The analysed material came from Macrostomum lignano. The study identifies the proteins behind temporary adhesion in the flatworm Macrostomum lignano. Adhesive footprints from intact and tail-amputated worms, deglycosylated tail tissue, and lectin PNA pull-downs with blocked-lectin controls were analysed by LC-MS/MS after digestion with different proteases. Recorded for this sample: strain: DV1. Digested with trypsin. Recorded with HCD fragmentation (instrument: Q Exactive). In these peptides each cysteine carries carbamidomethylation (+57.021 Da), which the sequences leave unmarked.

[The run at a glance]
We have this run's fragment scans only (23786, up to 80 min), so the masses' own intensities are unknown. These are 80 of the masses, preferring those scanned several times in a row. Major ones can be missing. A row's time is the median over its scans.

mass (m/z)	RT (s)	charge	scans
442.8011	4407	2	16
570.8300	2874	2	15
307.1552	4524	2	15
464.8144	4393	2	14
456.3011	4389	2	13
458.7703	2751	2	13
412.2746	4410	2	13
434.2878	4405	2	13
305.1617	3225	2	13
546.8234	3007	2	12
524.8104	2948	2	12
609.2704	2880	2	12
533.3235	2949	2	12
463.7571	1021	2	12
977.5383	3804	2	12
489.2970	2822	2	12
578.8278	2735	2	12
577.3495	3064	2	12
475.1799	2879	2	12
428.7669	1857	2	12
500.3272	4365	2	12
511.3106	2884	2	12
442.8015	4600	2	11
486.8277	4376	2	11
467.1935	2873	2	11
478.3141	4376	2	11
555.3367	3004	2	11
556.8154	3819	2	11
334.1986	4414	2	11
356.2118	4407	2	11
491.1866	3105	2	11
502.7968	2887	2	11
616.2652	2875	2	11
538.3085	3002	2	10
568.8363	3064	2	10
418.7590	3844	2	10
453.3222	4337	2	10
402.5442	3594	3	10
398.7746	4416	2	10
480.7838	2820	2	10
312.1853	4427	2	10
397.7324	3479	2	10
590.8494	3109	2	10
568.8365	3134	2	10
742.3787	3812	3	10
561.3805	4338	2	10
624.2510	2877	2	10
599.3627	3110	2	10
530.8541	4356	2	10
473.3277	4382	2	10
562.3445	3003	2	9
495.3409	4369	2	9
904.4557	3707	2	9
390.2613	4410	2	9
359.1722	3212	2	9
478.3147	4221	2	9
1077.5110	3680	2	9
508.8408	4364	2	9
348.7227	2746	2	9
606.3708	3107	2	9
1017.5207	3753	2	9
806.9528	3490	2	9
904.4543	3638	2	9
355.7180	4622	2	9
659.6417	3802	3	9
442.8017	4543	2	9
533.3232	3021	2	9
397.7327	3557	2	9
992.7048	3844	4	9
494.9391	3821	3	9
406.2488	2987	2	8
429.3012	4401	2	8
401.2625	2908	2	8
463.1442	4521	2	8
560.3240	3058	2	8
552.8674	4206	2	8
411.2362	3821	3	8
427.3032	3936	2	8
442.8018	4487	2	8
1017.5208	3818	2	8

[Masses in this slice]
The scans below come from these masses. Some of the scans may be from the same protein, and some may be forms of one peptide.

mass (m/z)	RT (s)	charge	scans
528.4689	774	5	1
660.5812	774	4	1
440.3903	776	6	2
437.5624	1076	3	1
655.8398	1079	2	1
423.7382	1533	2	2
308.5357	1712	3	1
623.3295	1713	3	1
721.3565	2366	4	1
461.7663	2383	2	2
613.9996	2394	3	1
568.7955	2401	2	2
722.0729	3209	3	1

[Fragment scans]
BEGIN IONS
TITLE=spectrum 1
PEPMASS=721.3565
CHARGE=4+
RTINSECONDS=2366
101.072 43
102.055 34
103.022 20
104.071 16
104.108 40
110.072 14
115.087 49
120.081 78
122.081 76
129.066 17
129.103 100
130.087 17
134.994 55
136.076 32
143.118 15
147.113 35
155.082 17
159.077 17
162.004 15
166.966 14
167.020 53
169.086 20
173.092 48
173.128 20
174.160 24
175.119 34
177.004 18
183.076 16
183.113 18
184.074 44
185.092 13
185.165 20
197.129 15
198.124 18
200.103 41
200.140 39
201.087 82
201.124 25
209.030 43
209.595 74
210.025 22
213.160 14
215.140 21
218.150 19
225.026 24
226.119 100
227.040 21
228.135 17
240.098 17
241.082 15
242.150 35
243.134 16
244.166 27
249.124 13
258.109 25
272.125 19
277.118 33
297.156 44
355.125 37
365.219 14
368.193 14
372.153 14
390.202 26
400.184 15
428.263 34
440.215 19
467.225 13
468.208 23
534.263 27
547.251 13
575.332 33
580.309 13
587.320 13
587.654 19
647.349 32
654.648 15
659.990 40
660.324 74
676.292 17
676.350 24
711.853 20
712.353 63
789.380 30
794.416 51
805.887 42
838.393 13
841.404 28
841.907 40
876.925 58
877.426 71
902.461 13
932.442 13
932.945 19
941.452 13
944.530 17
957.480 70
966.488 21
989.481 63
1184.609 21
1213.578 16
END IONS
Labelled peaks:
147.11  y1 +K
218.15  y2 +A
365.22  y3 +F
183.11  y3^2
580.31  y6 +GSA
838.39  y8 +EE
966.49  y9 +K
676.35  y13^2
805.89  y16^2 +GSD
841.40  y17^2 +A
876.93  y18^2 +A
989.48  y20^2 +PQ
659.99  y20^3
201.09  b2 +AE
272.13  b3 +A
400.18  b4 +Q
547.25  b5 +F
676.29  b6 +E
789.38  b7 +I
902.46  b8 +L
129.10  y1-H2O
130.09  y1-NH3
200.14  y2-H2O
201.12  y2-NH3
932.44  y19-NH3^2
183.08  b2-H2O
1213.58  b24-H2O^2
173.09  a2
200.10  int(AAG)
240.10  int(GEA-H2O)
258.11  int(GEA)
297.16  int(PQA)
368.19  int(PQAA)
390.20  int(FEI)
101.07  Imm-Q
102.06  Imm-E
120.08  Imm-F
660.32  y20^3+i
841.91  y17^2+i
877.43  y18^2+i
932.95  y19-NH3^2+i
Assignment: AEAQFEILPQAAGSDGEAKKEEGSAFAK with an M+3 precursor, 0.75; AEAQFEILPQ[Deamidated]AAGSDGEAKKEEGSAFAK with an M+2 precursor, 0.15
A deamidated peptide is hard to tell from a heavier isotope of the unmodified one.

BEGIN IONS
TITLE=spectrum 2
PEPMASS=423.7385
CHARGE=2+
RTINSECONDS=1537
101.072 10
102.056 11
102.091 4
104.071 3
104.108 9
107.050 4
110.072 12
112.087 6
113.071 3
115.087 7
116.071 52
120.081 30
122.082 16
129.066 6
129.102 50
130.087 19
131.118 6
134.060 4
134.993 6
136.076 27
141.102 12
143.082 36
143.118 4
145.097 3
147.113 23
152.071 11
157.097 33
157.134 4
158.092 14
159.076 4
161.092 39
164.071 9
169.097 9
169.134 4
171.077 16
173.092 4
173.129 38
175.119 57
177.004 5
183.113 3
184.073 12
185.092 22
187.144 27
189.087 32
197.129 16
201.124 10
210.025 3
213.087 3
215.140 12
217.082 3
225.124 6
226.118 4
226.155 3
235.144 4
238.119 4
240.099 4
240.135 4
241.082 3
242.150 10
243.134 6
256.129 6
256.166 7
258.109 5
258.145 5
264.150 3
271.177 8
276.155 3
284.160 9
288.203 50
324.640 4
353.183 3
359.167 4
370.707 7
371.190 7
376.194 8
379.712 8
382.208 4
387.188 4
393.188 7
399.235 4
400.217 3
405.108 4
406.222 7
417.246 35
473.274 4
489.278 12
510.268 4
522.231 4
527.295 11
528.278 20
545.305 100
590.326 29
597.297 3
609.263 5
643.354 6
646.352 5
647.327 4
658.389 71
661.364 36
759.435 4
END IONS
Labelled peaks:
175.12  y1 +R
288.20  y2 +L
417.25  y3 +E
545.31  y4 +Q
658.39  y5 +I
759.44  y6 +T
189.09  b2 +ST
158.09  y1-NH3
271.18  y2-NH3
399.24  y3-H2O
400.22  y3-NH3
527.30  y4-H2O
528.28  y4-NH3
264.15  y4-H2O^2
171.08  b2-H2O
284.16  b3-H2O
161.09  a2
353.18  int(IQE-H2O)
371.19  int(IQE)
101.07  Imm-Q
102.06  Imm-E
112.09  Imm-R-NH3
Assignment: STIQELR, 0.99

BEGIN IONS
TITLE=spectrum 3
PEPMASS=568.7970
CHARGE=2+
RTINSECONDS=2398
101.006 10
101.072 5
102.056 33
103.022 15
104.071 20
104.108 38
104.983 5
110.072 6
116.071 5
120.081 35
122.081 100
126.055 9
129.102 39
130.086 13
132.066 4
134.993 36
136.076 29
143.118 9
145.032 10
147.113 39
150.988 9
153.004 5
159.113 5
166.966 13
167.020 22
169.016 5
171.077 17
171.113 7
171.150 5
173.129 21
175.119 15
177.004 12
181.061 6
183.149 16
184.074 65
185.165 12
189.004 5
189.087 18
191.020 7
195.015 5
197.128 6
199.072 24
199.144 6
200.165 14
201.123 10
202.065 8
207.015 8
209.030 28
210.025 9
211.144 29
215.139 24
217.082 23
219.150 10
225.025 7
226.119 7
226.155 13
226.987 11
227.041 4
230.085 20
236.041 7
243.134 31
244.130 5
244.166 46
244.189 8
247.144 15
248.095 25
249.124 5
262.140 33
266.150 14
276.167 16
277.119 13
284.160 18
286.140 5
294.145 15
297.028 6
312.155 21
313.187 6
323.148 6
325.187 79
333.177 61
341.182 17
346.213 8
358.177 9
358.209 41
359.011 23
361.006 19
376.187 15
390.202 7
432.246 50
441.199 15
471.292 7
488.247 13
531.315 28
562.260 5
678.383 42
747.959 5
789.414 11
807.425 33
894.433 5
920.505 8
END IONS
Labelled peaks:
147.11  y1 +K
262.14  y2 +D
333.18  y3 +A
432.25  y4 +V
531.32  y5 +V
678.38  y6 +F
807.43  y7 +E
920.51  y8 +I
217.08  b2 +ES
129.10  y1-H2O
130.09  y1-NH3
244.13  y2-H2O
789.41  y7-H2O
199.07  b2-H2O
312.16  b3-H2O
441.20  b4-H2O
102.06  a1
189.09  a2
286.14  int(VAD)
346.21  int(FVV)
358.18  int(EFV-H2O)
376.19  int(EFV)
390.20  int(IEF)
120.08  Imm-F
Assignment: ESIEFVVADK, 0.99

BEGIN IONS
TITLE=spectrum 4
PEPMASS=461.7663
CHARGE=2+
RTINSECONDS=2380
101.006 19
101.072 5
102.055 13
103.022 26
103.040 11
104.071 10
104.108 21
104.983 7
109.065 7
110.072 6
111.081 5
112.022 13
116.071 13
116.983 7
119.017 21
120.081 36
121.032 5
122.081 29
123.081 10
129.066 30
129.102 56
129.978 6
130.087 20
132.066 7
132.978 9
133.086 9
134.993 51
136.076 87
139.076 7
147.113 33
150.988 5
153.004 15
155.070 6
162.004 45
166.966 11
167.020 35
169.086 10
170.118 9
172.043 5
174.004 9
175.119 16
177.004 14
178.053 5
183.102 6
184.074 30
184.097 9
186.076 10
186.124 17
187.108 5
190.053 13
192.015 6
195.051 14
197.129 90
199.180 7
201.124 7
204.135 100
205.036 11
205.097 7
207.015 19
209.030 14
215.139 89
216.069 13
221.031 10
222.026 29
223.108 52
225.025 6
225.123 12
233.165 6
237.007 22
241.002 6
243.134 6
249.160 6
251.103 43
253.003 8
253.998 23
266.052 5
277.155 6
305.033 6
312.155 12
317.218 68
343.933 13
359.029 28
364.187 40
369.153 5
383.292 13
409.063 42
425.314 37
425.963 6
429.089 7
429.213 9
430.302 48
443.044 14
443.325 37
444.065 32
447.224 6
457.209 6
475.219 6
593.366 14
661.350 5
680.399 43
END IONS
Labelled peaks:
147.11  y1 +K
204.14  y2 +G
317.22  y3 +L
430.30  y4 +L
593.37  y5 +Y
680.40  y6 +S
243.13  b2 +EI
129.10  y1-H2O
130.09  y1-NH3
186.12  y2-H2O
187.11  y2-NH3
225.12  b2-H2O
312.16  b3-H2O
475.22  b4-H2O
102.06  a1
215.14  a2
364.19  int(ISY)
136.08  Imm-Y
Assignment: EISYLLGK, 0.99

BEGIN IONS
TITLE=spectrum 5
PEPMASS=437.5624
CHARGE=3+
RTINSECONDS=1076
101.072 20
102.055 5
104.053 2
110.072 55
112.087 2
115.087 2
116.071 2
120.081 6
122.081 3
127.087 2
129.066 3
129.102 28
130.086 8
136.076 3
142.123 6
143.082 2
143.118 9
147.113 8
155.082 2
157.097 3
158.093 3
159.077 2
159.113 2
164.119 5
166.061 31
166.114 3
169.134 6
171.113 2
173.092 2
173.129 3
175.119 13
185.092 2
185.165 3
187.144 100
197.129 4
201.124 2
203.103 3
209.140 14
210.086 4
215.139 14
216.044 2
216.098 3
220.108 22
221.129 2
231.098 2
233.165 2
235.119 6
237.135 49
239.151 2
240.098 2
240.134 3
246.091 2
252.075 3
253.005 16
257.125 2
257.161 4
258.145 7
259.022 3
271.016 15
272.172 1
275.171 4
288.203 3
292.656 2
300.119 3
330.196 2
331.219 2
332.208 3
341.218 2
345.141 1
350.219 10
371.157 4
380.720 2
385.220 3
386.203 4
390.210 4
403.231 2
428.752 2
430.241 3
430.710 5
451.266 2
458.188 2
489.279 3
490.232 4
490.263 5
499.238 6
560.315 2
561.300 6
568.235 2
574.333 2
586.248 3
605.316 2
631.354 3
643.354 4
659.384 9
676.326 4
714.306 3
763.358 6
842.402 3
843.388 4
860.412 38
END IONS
Labelled peaks:
147.11  y1 +K
275.17  y2 +Q
403.23  y3 +Q
490.26  y4 +S
561.30  y5 +A
676.33  y6 +D
763.36  y7 +S
860.41  y8 +P
430.71  y8^2
499.24  y9^2 +H
605.32  y11^2 +LV
215.14  b2 +TL
451.27  b4 +VH
129.10  y1-H2O
130.09  y1-NH3
257.16  y2-H2O
258.15  y2-NH3
385.22  y3-H2O
386.20  y3-NH3
842.40  y8-H2O
843.39  y8-NH3
490.23  y9-H2O^2
197.13  b2-H2O
187.14  a2
157.10  int(PS-CO)
159.08  int(AS)
185.09  int(PS)
209.14  int(VH-CO)
216.10  int(SQ)
235.12  int(HP)
237.14  int(VH)
257.13  int(QQ)
300.12  int(PSD)
350.22  int(LVH)
371.16  int(PSDA)
458.19  int(PSDAS)
586.25  int(PSDASQ)
101.07  Imm-Q
110.07  Imm-H
Assignment: TLVHPSDASQQK, 0.99

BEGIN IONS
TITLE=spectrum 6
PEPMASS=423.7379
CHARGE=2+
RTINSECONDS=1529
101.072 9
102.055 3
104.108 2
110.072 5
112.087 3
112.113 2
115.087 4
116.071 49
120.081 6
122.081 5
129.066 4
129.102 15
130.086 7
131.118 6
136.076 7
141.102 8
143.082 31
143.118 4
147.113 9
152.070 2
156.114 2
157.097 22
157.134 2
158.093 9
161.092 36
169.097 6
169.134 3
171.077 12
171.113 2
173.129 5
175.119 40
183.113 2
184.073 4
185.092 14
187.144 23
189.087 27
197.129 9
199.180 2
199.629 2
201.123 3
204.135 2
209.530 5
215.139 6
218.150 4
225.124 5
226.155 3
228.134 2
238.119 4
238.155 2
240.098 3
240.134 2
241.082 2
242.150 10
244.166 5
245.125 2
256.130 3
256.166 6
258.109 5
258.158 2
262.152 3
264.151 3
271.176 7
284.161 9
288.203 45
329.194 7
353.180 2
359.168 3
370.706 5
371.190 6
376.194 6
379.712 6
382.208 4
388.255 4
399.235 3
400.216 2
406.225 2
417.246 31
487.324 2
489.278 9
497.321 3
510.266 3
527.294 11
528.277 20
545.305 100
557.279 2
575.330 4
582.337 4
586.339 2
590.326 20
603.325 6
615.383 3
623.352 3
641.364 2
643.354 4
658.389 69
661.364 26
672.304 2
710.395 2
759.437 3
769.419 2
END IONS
Same precursor as scan 2 and at about the same time. The peaks in common include scan 2's b2, y1, y2, y3, y4, y5 and y6.
Labelled peaks:
175.12  y1 +R
288.20  y2 +L
417.25  y3 +E
545.31  y4 +Q
658.39  y5 +I
759.44  y6 +T
189.09  b2 +ST
158.09  y1-NH3
271.18  y2-NH3
399.24  y3-H2O
400.22  y3-NH3
527.29  y4-H2O
528.28  y4-NH3
264.15  y4-H2O^2
641.36  y5-NH3
171.08  b2-H2O
284.16  b3-H2O
161.09  a2
187.14  int(TI-CO)
197.13  int(TI-H2O)
215.14  int(TI)
240.10  int(QE-H2O)
242.15  int(IQ)
258.11  int(QE)
353.18  int(IQE-H2O)
371.19  int(IQE)
101.07  Imm-Q
102.06  Imm-E
112.09  Imm-R-NH3
Assignment: STIQELR, 0.99

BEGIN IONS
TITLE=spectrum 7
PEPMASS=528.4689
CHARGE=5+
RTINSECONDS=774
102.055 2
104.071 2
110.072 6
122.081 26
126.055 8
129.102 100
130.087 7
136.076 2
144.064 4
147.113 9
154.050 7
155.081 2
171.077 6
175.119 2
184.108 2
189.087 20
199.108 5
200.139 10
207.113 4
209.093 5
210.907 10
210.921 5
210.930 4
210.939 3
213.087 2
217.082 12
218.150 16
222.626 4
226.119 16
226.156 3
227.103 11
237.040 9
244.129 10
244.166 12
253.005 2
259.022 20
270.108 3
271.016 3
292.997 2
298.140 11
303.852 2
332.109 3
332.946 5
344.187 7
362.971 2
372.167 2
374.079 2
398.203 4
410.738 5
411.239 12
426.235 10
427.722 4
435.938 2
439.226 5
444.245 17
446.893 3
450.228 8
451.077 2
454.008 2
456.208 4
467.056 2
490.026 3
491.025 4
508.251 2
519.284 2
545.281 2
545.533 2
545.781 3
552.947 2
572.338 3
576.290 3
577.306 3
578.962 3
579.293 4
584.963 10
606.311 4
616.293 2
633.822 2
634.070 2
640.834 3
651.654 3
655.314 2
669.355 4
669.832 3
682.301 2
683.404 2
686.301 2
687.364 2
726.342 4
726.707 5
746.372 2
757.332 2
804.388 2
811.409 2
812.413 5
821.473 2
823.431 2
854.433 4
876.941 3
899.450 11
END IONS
Labelled peaks:
147.11  y1 +K
218.15  y2 +A
444.25  y4 +PE
222.63  y4^2
572.34  y5 +K
687.36  y6 +D
344.19  y6^2
899.45  y8 +PD
450.23  y8^2
876.94  y16^2
584.96  y16^3
726.71  y20^3
217.08  b2 +SE
332.11  b3 +D
686.30  b6 +KPE
757.33  b7 +A
129.10  y1-H2O
130.09  y1-NH3
200.14  y2-H2O
426.24  y4-H2O
669.36  y6-H2O
669.83  y12-NH3^2
189.09  a2
270.11  int(PGD)
298.14  int(PEA)
398.20  int(KPGD)
456.21  int(KPDD)
682.30  int(PDDKPE)
102.06  Imm-E
Assignment: SEDKPEAKPGDKQEAKPDDKPEAK with an M+1 precursor, 0.75; PGDKQEAKPDDKPEAKSEDKPEAK with an M+1 precursor, 0.25
More than one sequence is compatible with the scan.

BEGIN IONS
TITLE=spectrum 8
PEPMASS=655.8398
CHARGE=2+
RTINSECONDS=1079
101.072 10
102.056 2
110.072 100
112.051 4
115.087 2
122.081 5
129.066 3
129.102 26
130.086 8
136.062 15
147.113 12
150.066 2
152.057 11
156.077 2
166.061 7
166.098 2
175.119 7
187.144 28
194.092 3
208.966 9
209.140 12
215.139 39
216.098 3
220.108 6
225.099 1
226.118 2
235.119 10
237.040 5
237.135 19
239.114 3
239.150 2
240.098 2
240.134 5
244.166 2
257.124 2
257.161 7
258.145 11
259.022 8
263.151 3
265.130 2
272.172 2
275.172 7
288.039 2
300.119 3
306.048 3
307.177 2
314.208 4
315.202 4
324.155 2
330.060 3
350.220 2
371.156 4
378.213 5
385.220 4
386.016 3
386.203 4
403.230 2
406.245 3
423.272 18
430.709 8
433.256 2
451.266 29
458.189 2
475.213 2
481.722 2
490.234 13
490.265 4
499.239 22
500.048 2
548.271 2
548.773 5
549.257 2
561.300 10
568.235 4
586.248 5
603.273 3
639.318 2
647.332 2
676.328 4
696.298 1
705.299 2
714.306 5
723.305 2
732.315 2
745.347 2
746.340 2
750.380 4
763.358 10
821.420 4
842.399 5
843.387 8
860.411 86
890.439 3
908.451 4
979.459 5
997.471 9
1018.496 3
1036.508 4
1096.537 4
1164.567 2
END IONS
Same neutral mass as scan 5, in a different charge state and at about the same time. Shared peaks include scan 5's y3, y4, y5, y6, y7, y8, y8^2 and y9^2.
Labelled peaks:
147.11  y1 +K
275.17  y2 +Q
403.23  y3 +Q
490.27  y4 +S
561.30  y5 +A
676.33  y6 +D
763.36  y7 +S
860.41  y8 +P
430.71  y8^2
997.47  y9 +H
499.24  y9^2
1096.54  y10 +V
548.77  y10^2
215.14  b2 +TL
314.21  b3 +V
451.27  b4 +H
750.38  b7 +PSD
821.42  b8 +A
908.45  b9 +S
1036.51  b10 +Q
1164.57  b11 +Q
129.10  y1-H2O
130.09  y1-NH3
257.16  y2-H2O
258.15  y2-NH3
385.22  y3-H2O
386.20  y3-NH3
745.35  y7-H2O
842.40  y8-H2O
843.39  y8-NH3
979.46  y9-H2O
490.23  y9-H2O^2
433.26  b4-H2O
890.44  b9-H2O
1018.50  b10-H2O
187.14  a2
423.27  a4
647.33  precursor-NH3^2
209.14  int(VH-CO)
216.10  int(SQ)
235.12  int(HP)
237.14  int(VH)
257.12  int(QQ)
300.12  int(PSD)
350.22  int(LVH)
371.16  int(PSDA)
458.19  int(PSDAS)
586.25  int(PSDASQ)
101.07  Imm-Q
110.07  Imm-H
Assignment: TLVHPSDASQQK, 0.99

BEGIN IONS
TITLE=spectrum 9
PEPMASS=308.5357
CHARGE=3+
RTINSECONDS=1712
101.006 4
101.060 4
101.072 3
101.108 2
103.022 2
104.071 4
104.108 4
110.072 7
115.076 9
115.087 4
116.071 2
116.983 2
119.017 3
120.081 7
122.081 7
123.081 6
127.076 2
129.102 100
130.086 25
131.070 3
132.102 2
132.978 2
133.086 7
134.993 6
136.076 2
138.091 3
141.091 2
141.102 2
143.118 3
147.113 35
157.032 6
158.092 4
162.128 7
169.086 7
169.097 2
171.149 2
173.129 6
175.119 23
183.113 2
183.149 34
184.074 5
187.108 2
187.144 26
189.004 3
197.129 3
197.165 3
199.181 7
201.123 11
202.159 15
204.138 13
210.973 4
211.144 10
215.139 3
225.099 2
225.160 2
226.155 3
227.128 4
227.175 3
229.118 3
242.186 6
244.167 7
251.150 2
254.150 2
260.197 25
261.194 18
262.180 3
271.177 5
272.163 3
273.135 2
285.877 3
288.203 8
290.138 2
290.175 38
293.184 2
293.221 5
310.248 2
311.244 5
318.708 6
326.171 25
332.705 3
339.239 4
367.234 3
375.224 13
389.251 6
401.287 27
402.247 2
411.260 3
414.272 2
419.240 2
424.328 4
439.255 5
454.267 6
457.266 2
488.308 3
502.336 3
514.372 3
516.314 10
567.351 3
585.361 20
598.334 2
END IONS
Labelled peaks: nothing assigned
Assignment: none found

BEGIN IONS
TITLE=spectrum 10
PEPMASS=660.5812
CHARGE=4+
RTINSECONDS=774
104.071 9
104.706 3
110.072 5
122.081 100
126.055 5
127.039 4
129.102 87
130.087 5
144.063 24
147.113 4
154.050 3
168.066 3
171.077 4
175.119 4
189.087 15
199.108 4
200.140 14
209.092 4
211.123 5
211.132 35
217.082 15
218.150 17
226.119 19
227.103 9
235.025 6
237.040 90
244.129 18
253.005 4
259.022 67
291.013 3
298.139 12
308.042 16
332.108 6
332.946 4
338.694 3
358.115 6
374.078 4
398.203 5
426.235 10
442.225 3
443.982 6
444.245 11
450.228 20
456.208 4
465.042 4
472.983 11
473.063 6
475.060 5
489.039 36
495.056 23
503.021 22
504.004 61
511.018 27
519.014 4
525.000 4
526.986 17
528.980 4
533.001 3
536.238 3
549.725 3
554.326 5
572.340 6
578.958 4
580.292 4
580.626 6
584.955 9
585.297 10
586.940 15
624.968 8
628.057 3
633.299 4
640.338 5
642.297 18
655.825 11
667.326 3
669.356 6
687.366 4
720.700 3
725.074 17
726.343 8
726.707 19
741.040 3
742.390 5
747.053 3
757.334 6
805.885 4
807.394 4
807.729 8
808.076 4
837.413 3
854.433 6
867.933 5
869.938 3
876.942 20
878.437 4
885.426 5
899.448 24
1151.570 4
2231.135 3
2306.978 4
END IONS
Labelled peaks:
147.11  y1 +K
218.15  y2 +A
444.25  y4 +PE
572.34  y5 +K
687.37  y6 +D
899.45  y8 +PD
450.23  y8^2
742.39  y13^2
876.94  y16^2 +PGD
726.71  y20^3
217.08  b2 +SE
332.11  b3 +D
757.33  b7
885.43  b8 +K
805.89  b15^2
869.94  b16^2 +K
580.29  b16^3
807.39  b22^3
129.10  y1-H2O
130.09  y1-NH3
200.14  y2-H2O
426.24  y4-H2O
554.33  y5-H2O
669.36  y6-H2O
867.93  y16-H2O^2
633.30  b12-NH3^2
189.09  a2
655.83  precursor-NH3^4
298.14  int(PEA)
398.20  int(KPGD)
456.21  int(KPDD)
580.63  b16^3+i
807.73  b22^3+i
Assignment: SEDKPEAKPGDKQEAKPDDKPEAK with an M+2 precursor, 0.99

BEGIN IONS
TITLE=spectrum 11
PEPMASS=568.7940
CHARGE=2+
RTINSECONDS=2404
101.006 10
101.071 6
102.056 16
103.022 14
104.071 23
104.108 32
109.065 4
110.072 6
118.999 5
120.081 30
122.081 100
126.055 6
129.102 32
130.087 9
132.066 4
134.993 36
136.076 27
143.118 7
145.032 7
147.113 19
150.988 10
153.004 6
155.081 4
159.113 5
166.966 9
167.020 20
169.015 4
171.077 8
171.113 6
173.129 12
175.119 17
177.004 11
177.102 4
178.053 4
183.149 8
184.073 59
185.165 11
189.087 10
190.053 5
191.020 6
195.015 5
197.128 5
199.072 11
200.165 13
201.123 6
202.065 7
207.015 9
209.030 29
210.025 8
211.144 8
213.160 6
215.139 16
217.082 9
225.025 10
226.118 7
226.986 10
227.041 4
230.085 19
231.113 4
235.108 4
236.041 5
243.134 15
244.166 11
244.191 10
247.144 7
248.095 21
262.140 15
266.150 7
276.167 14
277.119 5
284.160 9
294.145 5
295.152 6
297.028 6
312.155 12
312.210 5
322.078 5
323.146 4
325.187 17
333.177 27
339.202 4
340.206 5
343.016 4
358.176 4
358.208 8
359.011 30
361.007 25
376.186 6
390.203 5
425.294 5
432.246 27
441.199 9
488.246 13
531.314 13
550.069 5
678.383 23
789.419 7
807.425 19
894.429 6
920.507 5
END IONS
Same precursor as scan 3 and at about the same time. Recurring here: that scan's y1, y2, y3, y4, y5, y6, y7 and y8.
Labelled peaks:
147.11  y1 +K
262.14  y2 +D
333.18  y3 +A
432.25  y4 +V
531.31  y5 +V
678.38  y6 +F
807.43  y7 +E
920.51  y8 +I
217.08  b2 +ES
129.10  y1-H2O
130.09  y1-NH3
789.42  y7-H2O
199.07  b2-H2O
312.16  b3-H2O
441.20  b4-H2O
102.06  a1
189.09  a2
358.18  int(EFV-H2O)
376.19  int(EFV)
390.20  int(IEF)
120.08  Imm-F
Assignment: ESIEFVVADK, 0.99

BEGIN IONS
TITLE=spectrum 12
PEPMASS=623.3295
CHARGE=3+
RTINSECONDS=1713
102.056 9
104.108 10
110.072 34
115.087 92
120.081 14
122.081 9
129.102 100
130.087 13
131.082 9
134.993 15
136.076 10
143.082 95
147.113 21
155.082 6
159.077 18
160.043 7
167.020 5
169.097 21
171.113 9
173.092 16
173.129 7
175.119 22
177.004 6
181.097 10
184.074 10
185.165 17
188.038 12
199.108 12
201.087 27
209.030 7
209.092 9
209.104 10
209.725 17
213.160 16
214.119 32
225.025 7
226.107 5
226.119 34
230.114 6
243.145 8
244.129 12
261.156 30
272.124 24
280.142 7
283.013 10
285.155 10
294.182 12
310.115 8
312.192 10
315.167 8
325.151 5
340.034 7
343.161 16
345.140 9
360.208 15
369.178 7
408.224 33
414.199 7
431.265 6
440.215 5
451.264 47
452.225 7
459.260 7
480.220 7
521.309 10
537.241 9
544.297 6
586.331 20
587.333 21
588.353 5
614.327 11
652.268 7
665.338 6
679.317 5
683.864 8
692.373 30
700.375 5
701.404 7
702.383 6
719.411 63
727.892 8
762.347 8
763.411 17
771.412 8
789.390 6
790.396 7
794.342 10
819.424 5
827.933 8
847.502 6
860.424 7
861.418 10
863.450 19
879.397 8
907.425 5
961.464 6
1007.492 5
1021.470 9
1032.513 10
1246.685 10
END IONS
Labelled peaks:
147.11  y1 +K
261.16  y2 +N
131.08  y2^2
408.22  y3 +F
521.31  y4 +I
719.41  y6 +PT
360.21  y6^2
847.50  y7 +K
1246.69  y11
692.37  y12^2 +H
727.89  y13^2 +A
763.41  y14^2 +A
827.93  y15^2 +E
863.45  y16^2 +A
143.08  b2 +AA
214.12  b3 +A
343.16  b4 +E
414.20  b5 +A
679.32  b8 +AHG
794.34  b9 +D
907.43  b10 +L
1021.47  b11 +N
129.10  y1-H2O
130.09  y1-NH3
243.15  y2-H2O
244.13  y2-NH3
701.40  y6-H2O
702.38  y6-NH3
586.33  y10-H2O^2
683.86  y12-NH3^2
819.42  y15-NH3^2
325.15  b4-H2O
665.34  b14-H2O^2
115.09  a2
315.17  a4
171.11  int(PT-CO)
173.09  int(AE-CO)
181.10  int(PT-H2O)
199.11  int(PT)
201.09  int(AE)
209.10  int(AH)
272.12  int(AAE)
280.14  int(AAH)
294.18  int(PTI-H2O)
310.12  int(HGD)
312.19  int(PTI)
459.26  int(PTIF)
102.06  Imm-E
110.07  Imm-H
120.08  Imm-F
Assignment: AAAEAAHGDLNKPTIFNK, 0.99

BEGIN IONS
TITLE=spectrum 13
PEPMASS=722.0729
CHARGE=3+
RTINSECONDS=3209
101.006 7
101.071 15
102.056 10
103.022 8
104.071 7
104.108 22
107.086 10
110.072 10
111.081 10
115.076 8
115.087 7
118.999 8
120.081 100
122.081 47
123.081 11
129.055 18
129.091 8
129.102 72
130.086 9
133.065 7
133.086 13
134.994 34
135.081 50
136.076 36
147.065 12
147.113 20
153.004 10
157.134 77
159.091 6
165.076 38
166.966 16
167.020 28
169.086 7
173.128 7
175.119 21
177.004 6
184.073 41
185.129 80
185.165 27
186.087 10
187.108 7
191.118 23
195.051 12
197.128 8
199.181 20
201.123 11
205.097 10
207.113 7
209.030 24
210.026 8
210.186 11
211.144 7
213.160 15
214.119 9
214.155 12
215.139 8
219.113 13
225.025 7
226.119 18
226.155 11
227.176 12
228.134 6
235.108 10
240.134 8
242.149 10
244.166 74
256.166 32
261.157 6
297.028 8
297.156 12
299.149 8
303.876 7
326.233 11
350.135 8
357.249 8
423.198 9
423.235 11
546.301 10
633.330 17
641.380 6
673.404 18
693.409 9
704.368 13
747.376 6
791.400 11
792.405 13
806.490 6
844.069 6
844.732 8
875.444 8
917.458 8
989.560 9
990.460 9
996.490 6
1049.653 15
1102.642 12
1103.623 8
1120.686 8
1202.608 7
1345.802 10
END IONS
Labelled peaks:
147.11  y1 +K
244.17  y2 +P
357.25  y3 +I
1049.65  y9
1120.69  y10 +A
1345.80  y12 +PQ
673.40  y12^2
185.13  b2 +AL
256.17  b3 +A
704.37  b7
129.10  y1-H2O
130.09  y1-NH3
226.16  y2-H2O
157.13  a2
297.16  int(PQA)
350.14  int(FSD)
693.41  int(PVHFLV)
101.07  Imm-Q
110.07  Imm-H
120.08  Imm-F
Assignment: ALAFSDVNPQAPVHFLVIPK with an M+1 precursor, 0.90

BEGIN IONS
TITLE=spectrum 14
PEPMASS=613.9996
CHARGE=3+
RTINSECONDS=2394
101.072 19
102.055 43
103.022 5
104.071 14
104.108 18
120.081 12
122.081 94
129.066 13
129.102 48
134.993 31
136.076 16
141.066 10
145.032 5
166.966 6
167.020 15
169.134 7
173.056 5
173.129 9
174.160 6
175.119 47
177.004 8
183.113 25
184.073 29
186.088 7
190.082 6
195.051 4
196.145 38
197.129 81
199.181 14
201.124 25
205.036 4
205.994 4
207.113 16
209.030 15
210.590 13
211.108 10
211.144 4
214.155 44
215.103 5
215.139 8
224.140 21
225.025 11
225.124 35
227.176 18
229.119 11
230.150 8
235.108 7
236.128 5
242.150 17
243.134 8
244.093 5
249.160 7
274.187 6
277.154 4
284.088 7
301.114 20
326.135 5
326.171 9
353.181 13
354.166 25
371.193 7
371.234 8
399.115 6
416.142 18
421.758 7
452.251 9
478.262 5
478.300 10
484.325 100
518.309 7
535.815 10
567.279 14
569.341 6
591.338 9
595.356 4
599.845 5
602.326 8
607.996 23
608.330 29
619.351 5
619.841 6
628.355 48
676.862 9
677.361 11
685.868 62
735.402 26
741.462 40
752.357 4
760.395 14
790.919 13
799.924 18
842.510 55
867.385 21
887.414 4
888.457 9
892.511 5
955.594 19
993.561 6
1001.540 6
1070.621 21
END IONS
Labelled peaks:
175.12  y1 +R
274.19  y2 +V
484.33  y4 +PL
741.46  y6 +KE
371.23  y6^2
842.51  y7 +T
421.76  y7^2
955.59  y8 +L
478.30  y8^2
1070.62  y9 +D
535.82  y9^2
599.85  y10^2 +Q
628.36  y11^2 +G
685.87  y12^2 +D
735.40  y13^2 +V
799.92  y14^2 +E
242.15  b2 +QL
371.19  b3 +E
595.36  y5-H2O
619.35  y11-H2O^2
619.84  y11-NH3^2
676.86  y12-H2O^2
677.36  y12-NH3^2
790.92  y14-H2O^2
224.14  b2-H2O
225.12  b2-NH3
353.18  b3-H2O
354.17  b3-NH3
452.25  b4-H2O
567.28  b5-H2O
752.36  b7-H2O
867.39  b8-H2O
101.07  a1
214.16  a2
608.00  precursor-H2O^3
173.06  int(DG)
186.09  int(GQ)
197.13  int(LT-H2O)
201.12  int(EV-CO)
211.11  int(EV-H2O)
211.14  int(PL)
215.10  int(VD)
215.14  int(LT)
229.12  int(EV)
230.15  int(TK)
243.13  int(LE)
244.09  int(QD)
301.11  int(DGQ)
416.14  int(DGQD)
102.06  Imm-E
608.33  precursor-H2O^3+i
Assignment: QLEVDGQDLTKEPLVR, 0.99

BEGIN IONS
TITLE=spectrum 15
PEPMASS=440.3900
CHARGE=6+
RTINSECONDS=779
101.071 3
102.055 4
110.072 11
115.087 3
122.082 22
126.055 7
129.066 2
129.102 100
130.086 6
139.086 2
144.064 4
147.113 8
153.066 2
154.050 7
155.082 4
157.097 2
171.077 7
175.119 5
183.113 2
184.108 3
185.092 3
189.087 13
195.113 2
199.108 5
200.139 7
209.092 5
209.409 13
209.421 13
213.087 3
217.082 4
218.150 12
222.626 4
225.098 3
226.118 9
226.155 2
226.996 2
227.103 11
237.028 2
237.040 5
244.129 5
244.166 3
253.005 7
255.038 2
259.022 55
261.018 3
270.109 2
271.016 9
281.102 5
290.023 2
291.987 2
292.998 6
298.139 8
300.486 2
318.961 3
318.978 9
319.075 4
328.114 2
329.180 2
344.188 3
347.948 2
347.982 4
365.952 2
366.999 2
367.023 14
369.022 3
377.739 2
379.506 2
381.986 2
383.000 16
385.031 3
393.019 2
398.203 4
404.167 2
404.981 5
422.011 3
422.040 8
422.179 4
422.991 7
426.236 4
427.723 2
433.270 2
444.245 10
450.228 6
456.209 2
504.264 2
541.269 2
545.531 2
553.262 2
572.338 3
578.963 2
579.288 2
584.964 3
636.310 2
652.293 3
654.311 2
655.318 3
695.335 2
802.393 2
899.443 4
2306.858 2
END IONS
Labelled peaks:
147.11  y1 +K
218.15  y2 +A
444.25  y4 +PE
222.63  y4^2
572.34  y5 +K
344.19  y6^2 +D
802.39  y7 +D
899.44  y8 +P
450.23  y8^2
300.49  y8^3
584.96  y16^3
217.08  b2 +SE
129.10  y1-H2O
130.09  y1-NH3
200.14  y2-H2O
329.18  y3-H2O
426.24  y4-H2O
189.09  a2
101.07  Imm-Q
102.06  Imm-E
Assignment: SEDKPEAKPGDKQEAKPDDKPEAK, 0.75; PGDKQEAKPDDKPEAKSEDKPEAK, 0.15
More than one sequence is compatible with the scan.

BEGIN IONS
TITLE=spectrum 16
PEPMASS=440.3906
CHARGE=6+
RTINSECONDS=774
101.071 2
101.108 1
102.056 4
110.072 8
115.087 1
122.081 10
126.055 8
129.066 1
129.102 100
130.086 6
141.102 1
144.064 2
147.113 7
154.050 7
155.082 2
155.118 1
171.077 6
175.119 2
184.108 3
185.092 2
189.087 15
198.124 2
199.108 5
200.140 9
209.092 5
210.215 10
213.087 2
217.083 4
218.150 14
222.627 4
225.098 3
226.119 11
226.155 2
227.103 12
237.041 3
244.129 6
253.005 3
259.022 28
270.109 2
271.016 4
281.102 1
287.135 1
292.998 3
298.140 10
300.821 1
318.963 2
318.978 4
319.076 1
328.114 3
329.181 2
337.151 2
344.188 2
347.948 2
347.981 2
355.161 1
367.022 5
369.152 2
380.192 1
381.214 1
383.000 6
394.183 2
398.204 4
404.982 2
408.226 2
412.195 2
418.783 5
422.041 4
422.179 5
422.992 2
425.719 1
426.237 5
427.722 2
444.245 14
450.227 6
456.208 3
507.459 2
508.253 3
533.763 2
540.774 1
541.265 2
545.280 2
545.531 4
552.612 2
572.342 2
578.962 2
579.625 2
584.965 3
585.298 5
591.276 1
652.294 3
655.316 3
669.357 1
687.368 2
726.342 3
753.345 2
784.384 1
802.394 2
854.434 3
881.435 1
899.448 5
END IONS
Labelled peaks:
147.11  y1 +K
218.15  y2 +A
444.25  y4 +PE
222.63  y4^2
572.34  y5 +K
687.37  y6 +D
344.19  y6^2
155.08  b2 +PG
270.11  b3 +D
398.20  b4 +K
726.34  b7 +QEA
854.43  b8 +K
427.72  b8^2
533.76  b10^2 +PD
591.28  b11^2 +D
578.96  b16^3
129.10  y1-H2O
130.09  y1-NH3
200.14  y2-H2O
329.18  y3-H2O
426.24  y4-H2O
669.36  y6-H2O
380.19  b4-H2O
508.25  b5-H2O
355.16  b7-NH3^2
101.07  Imm-Q
101.11  Imm-K
102.06  Imm-E
Assignment: PGDKQEAKPDDKPEAKSEDKPEAK, 0.90

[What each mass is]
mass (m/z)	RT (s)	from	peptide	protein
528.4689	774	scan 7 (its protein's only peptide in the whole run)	SEDKPEAKPGDKQEAKPDDKPEAK with an M+1 precursor (uncertain)	SH3 domain-containing protein (A0A267E6D5), if the peptide is right (rests on one peptide)
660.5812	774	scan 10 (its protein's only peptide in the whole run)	SEDKPEAKPGDKQEAKPDDKPEAK with an M+2 precursor	SH3 domain-containing protein (A0A267E6D5) (rests on one peptide)
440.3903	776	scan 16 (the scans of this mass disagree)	PGDKQEAKPDDKPEAKSEDKPEAK	-
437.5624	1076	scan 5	TLVHPSDASQQK	Hypoxia up-regulated protein 1 (A0A1I8ISK3)
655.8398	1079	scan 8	TLVHPSDASQQK	Hypoxia up-regulated protein 1 (A0A1I8ISK3)
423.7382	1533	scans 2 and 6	STIQELR	Hypoxia up-regulated protein 1 (A0A1I8ISK3)
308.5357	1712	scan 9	unassigned	-
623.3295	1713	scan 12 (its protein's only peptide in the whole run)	AAAEAAHGDLNKPTIFNK	HIT domain-containing protein (A0A267GDI6) (rests on one peptide)
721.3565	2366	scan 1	AEAQFEILPQAAGSDGEAKKEEGSAFAK with an M+3 precursor (uncertain)	Hypoxia up-regulated protein 1 (A0A1I8ISK3)
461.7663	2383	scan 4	EISYLLGK	Hypoxia up-regulated protein 1 (A0A1I8ISK3)
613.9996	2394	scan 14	QLEVDGQDLTKEPLVR	Hypoxia up-regulated protein 1 (A0A1I8ISK3)
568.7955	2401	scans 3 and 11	ESIEFVVADK	Hypoxia up-regulated protein 1 (A0A1I8ISK3)
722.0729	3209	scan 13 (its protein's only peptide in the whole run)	ALAFSDVNPQAPVHFLVIPK with an M+1 precursor	HIT domain-containing protein (A0A267GDI6) (rests on one peptide)

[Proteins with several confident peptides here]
- Scans 1, 2, 3, 4, 5, 6, 8, 11 and 14: 6 peptides of Hypoxia up-regulated protein 1 (A0A1I8ISK3). These scans cover residues 911-938, 1034-1055, 1058-1064, 1209-1224 and 1238-1245 of its 1453 residues.
- Scans 12 and 13: 2 peptides of HIT domain-containing protein (BOX15_Mlig010140g2, A0A267GDI6). These scans cover residues 46-63 and 80-99 of its 168 residues.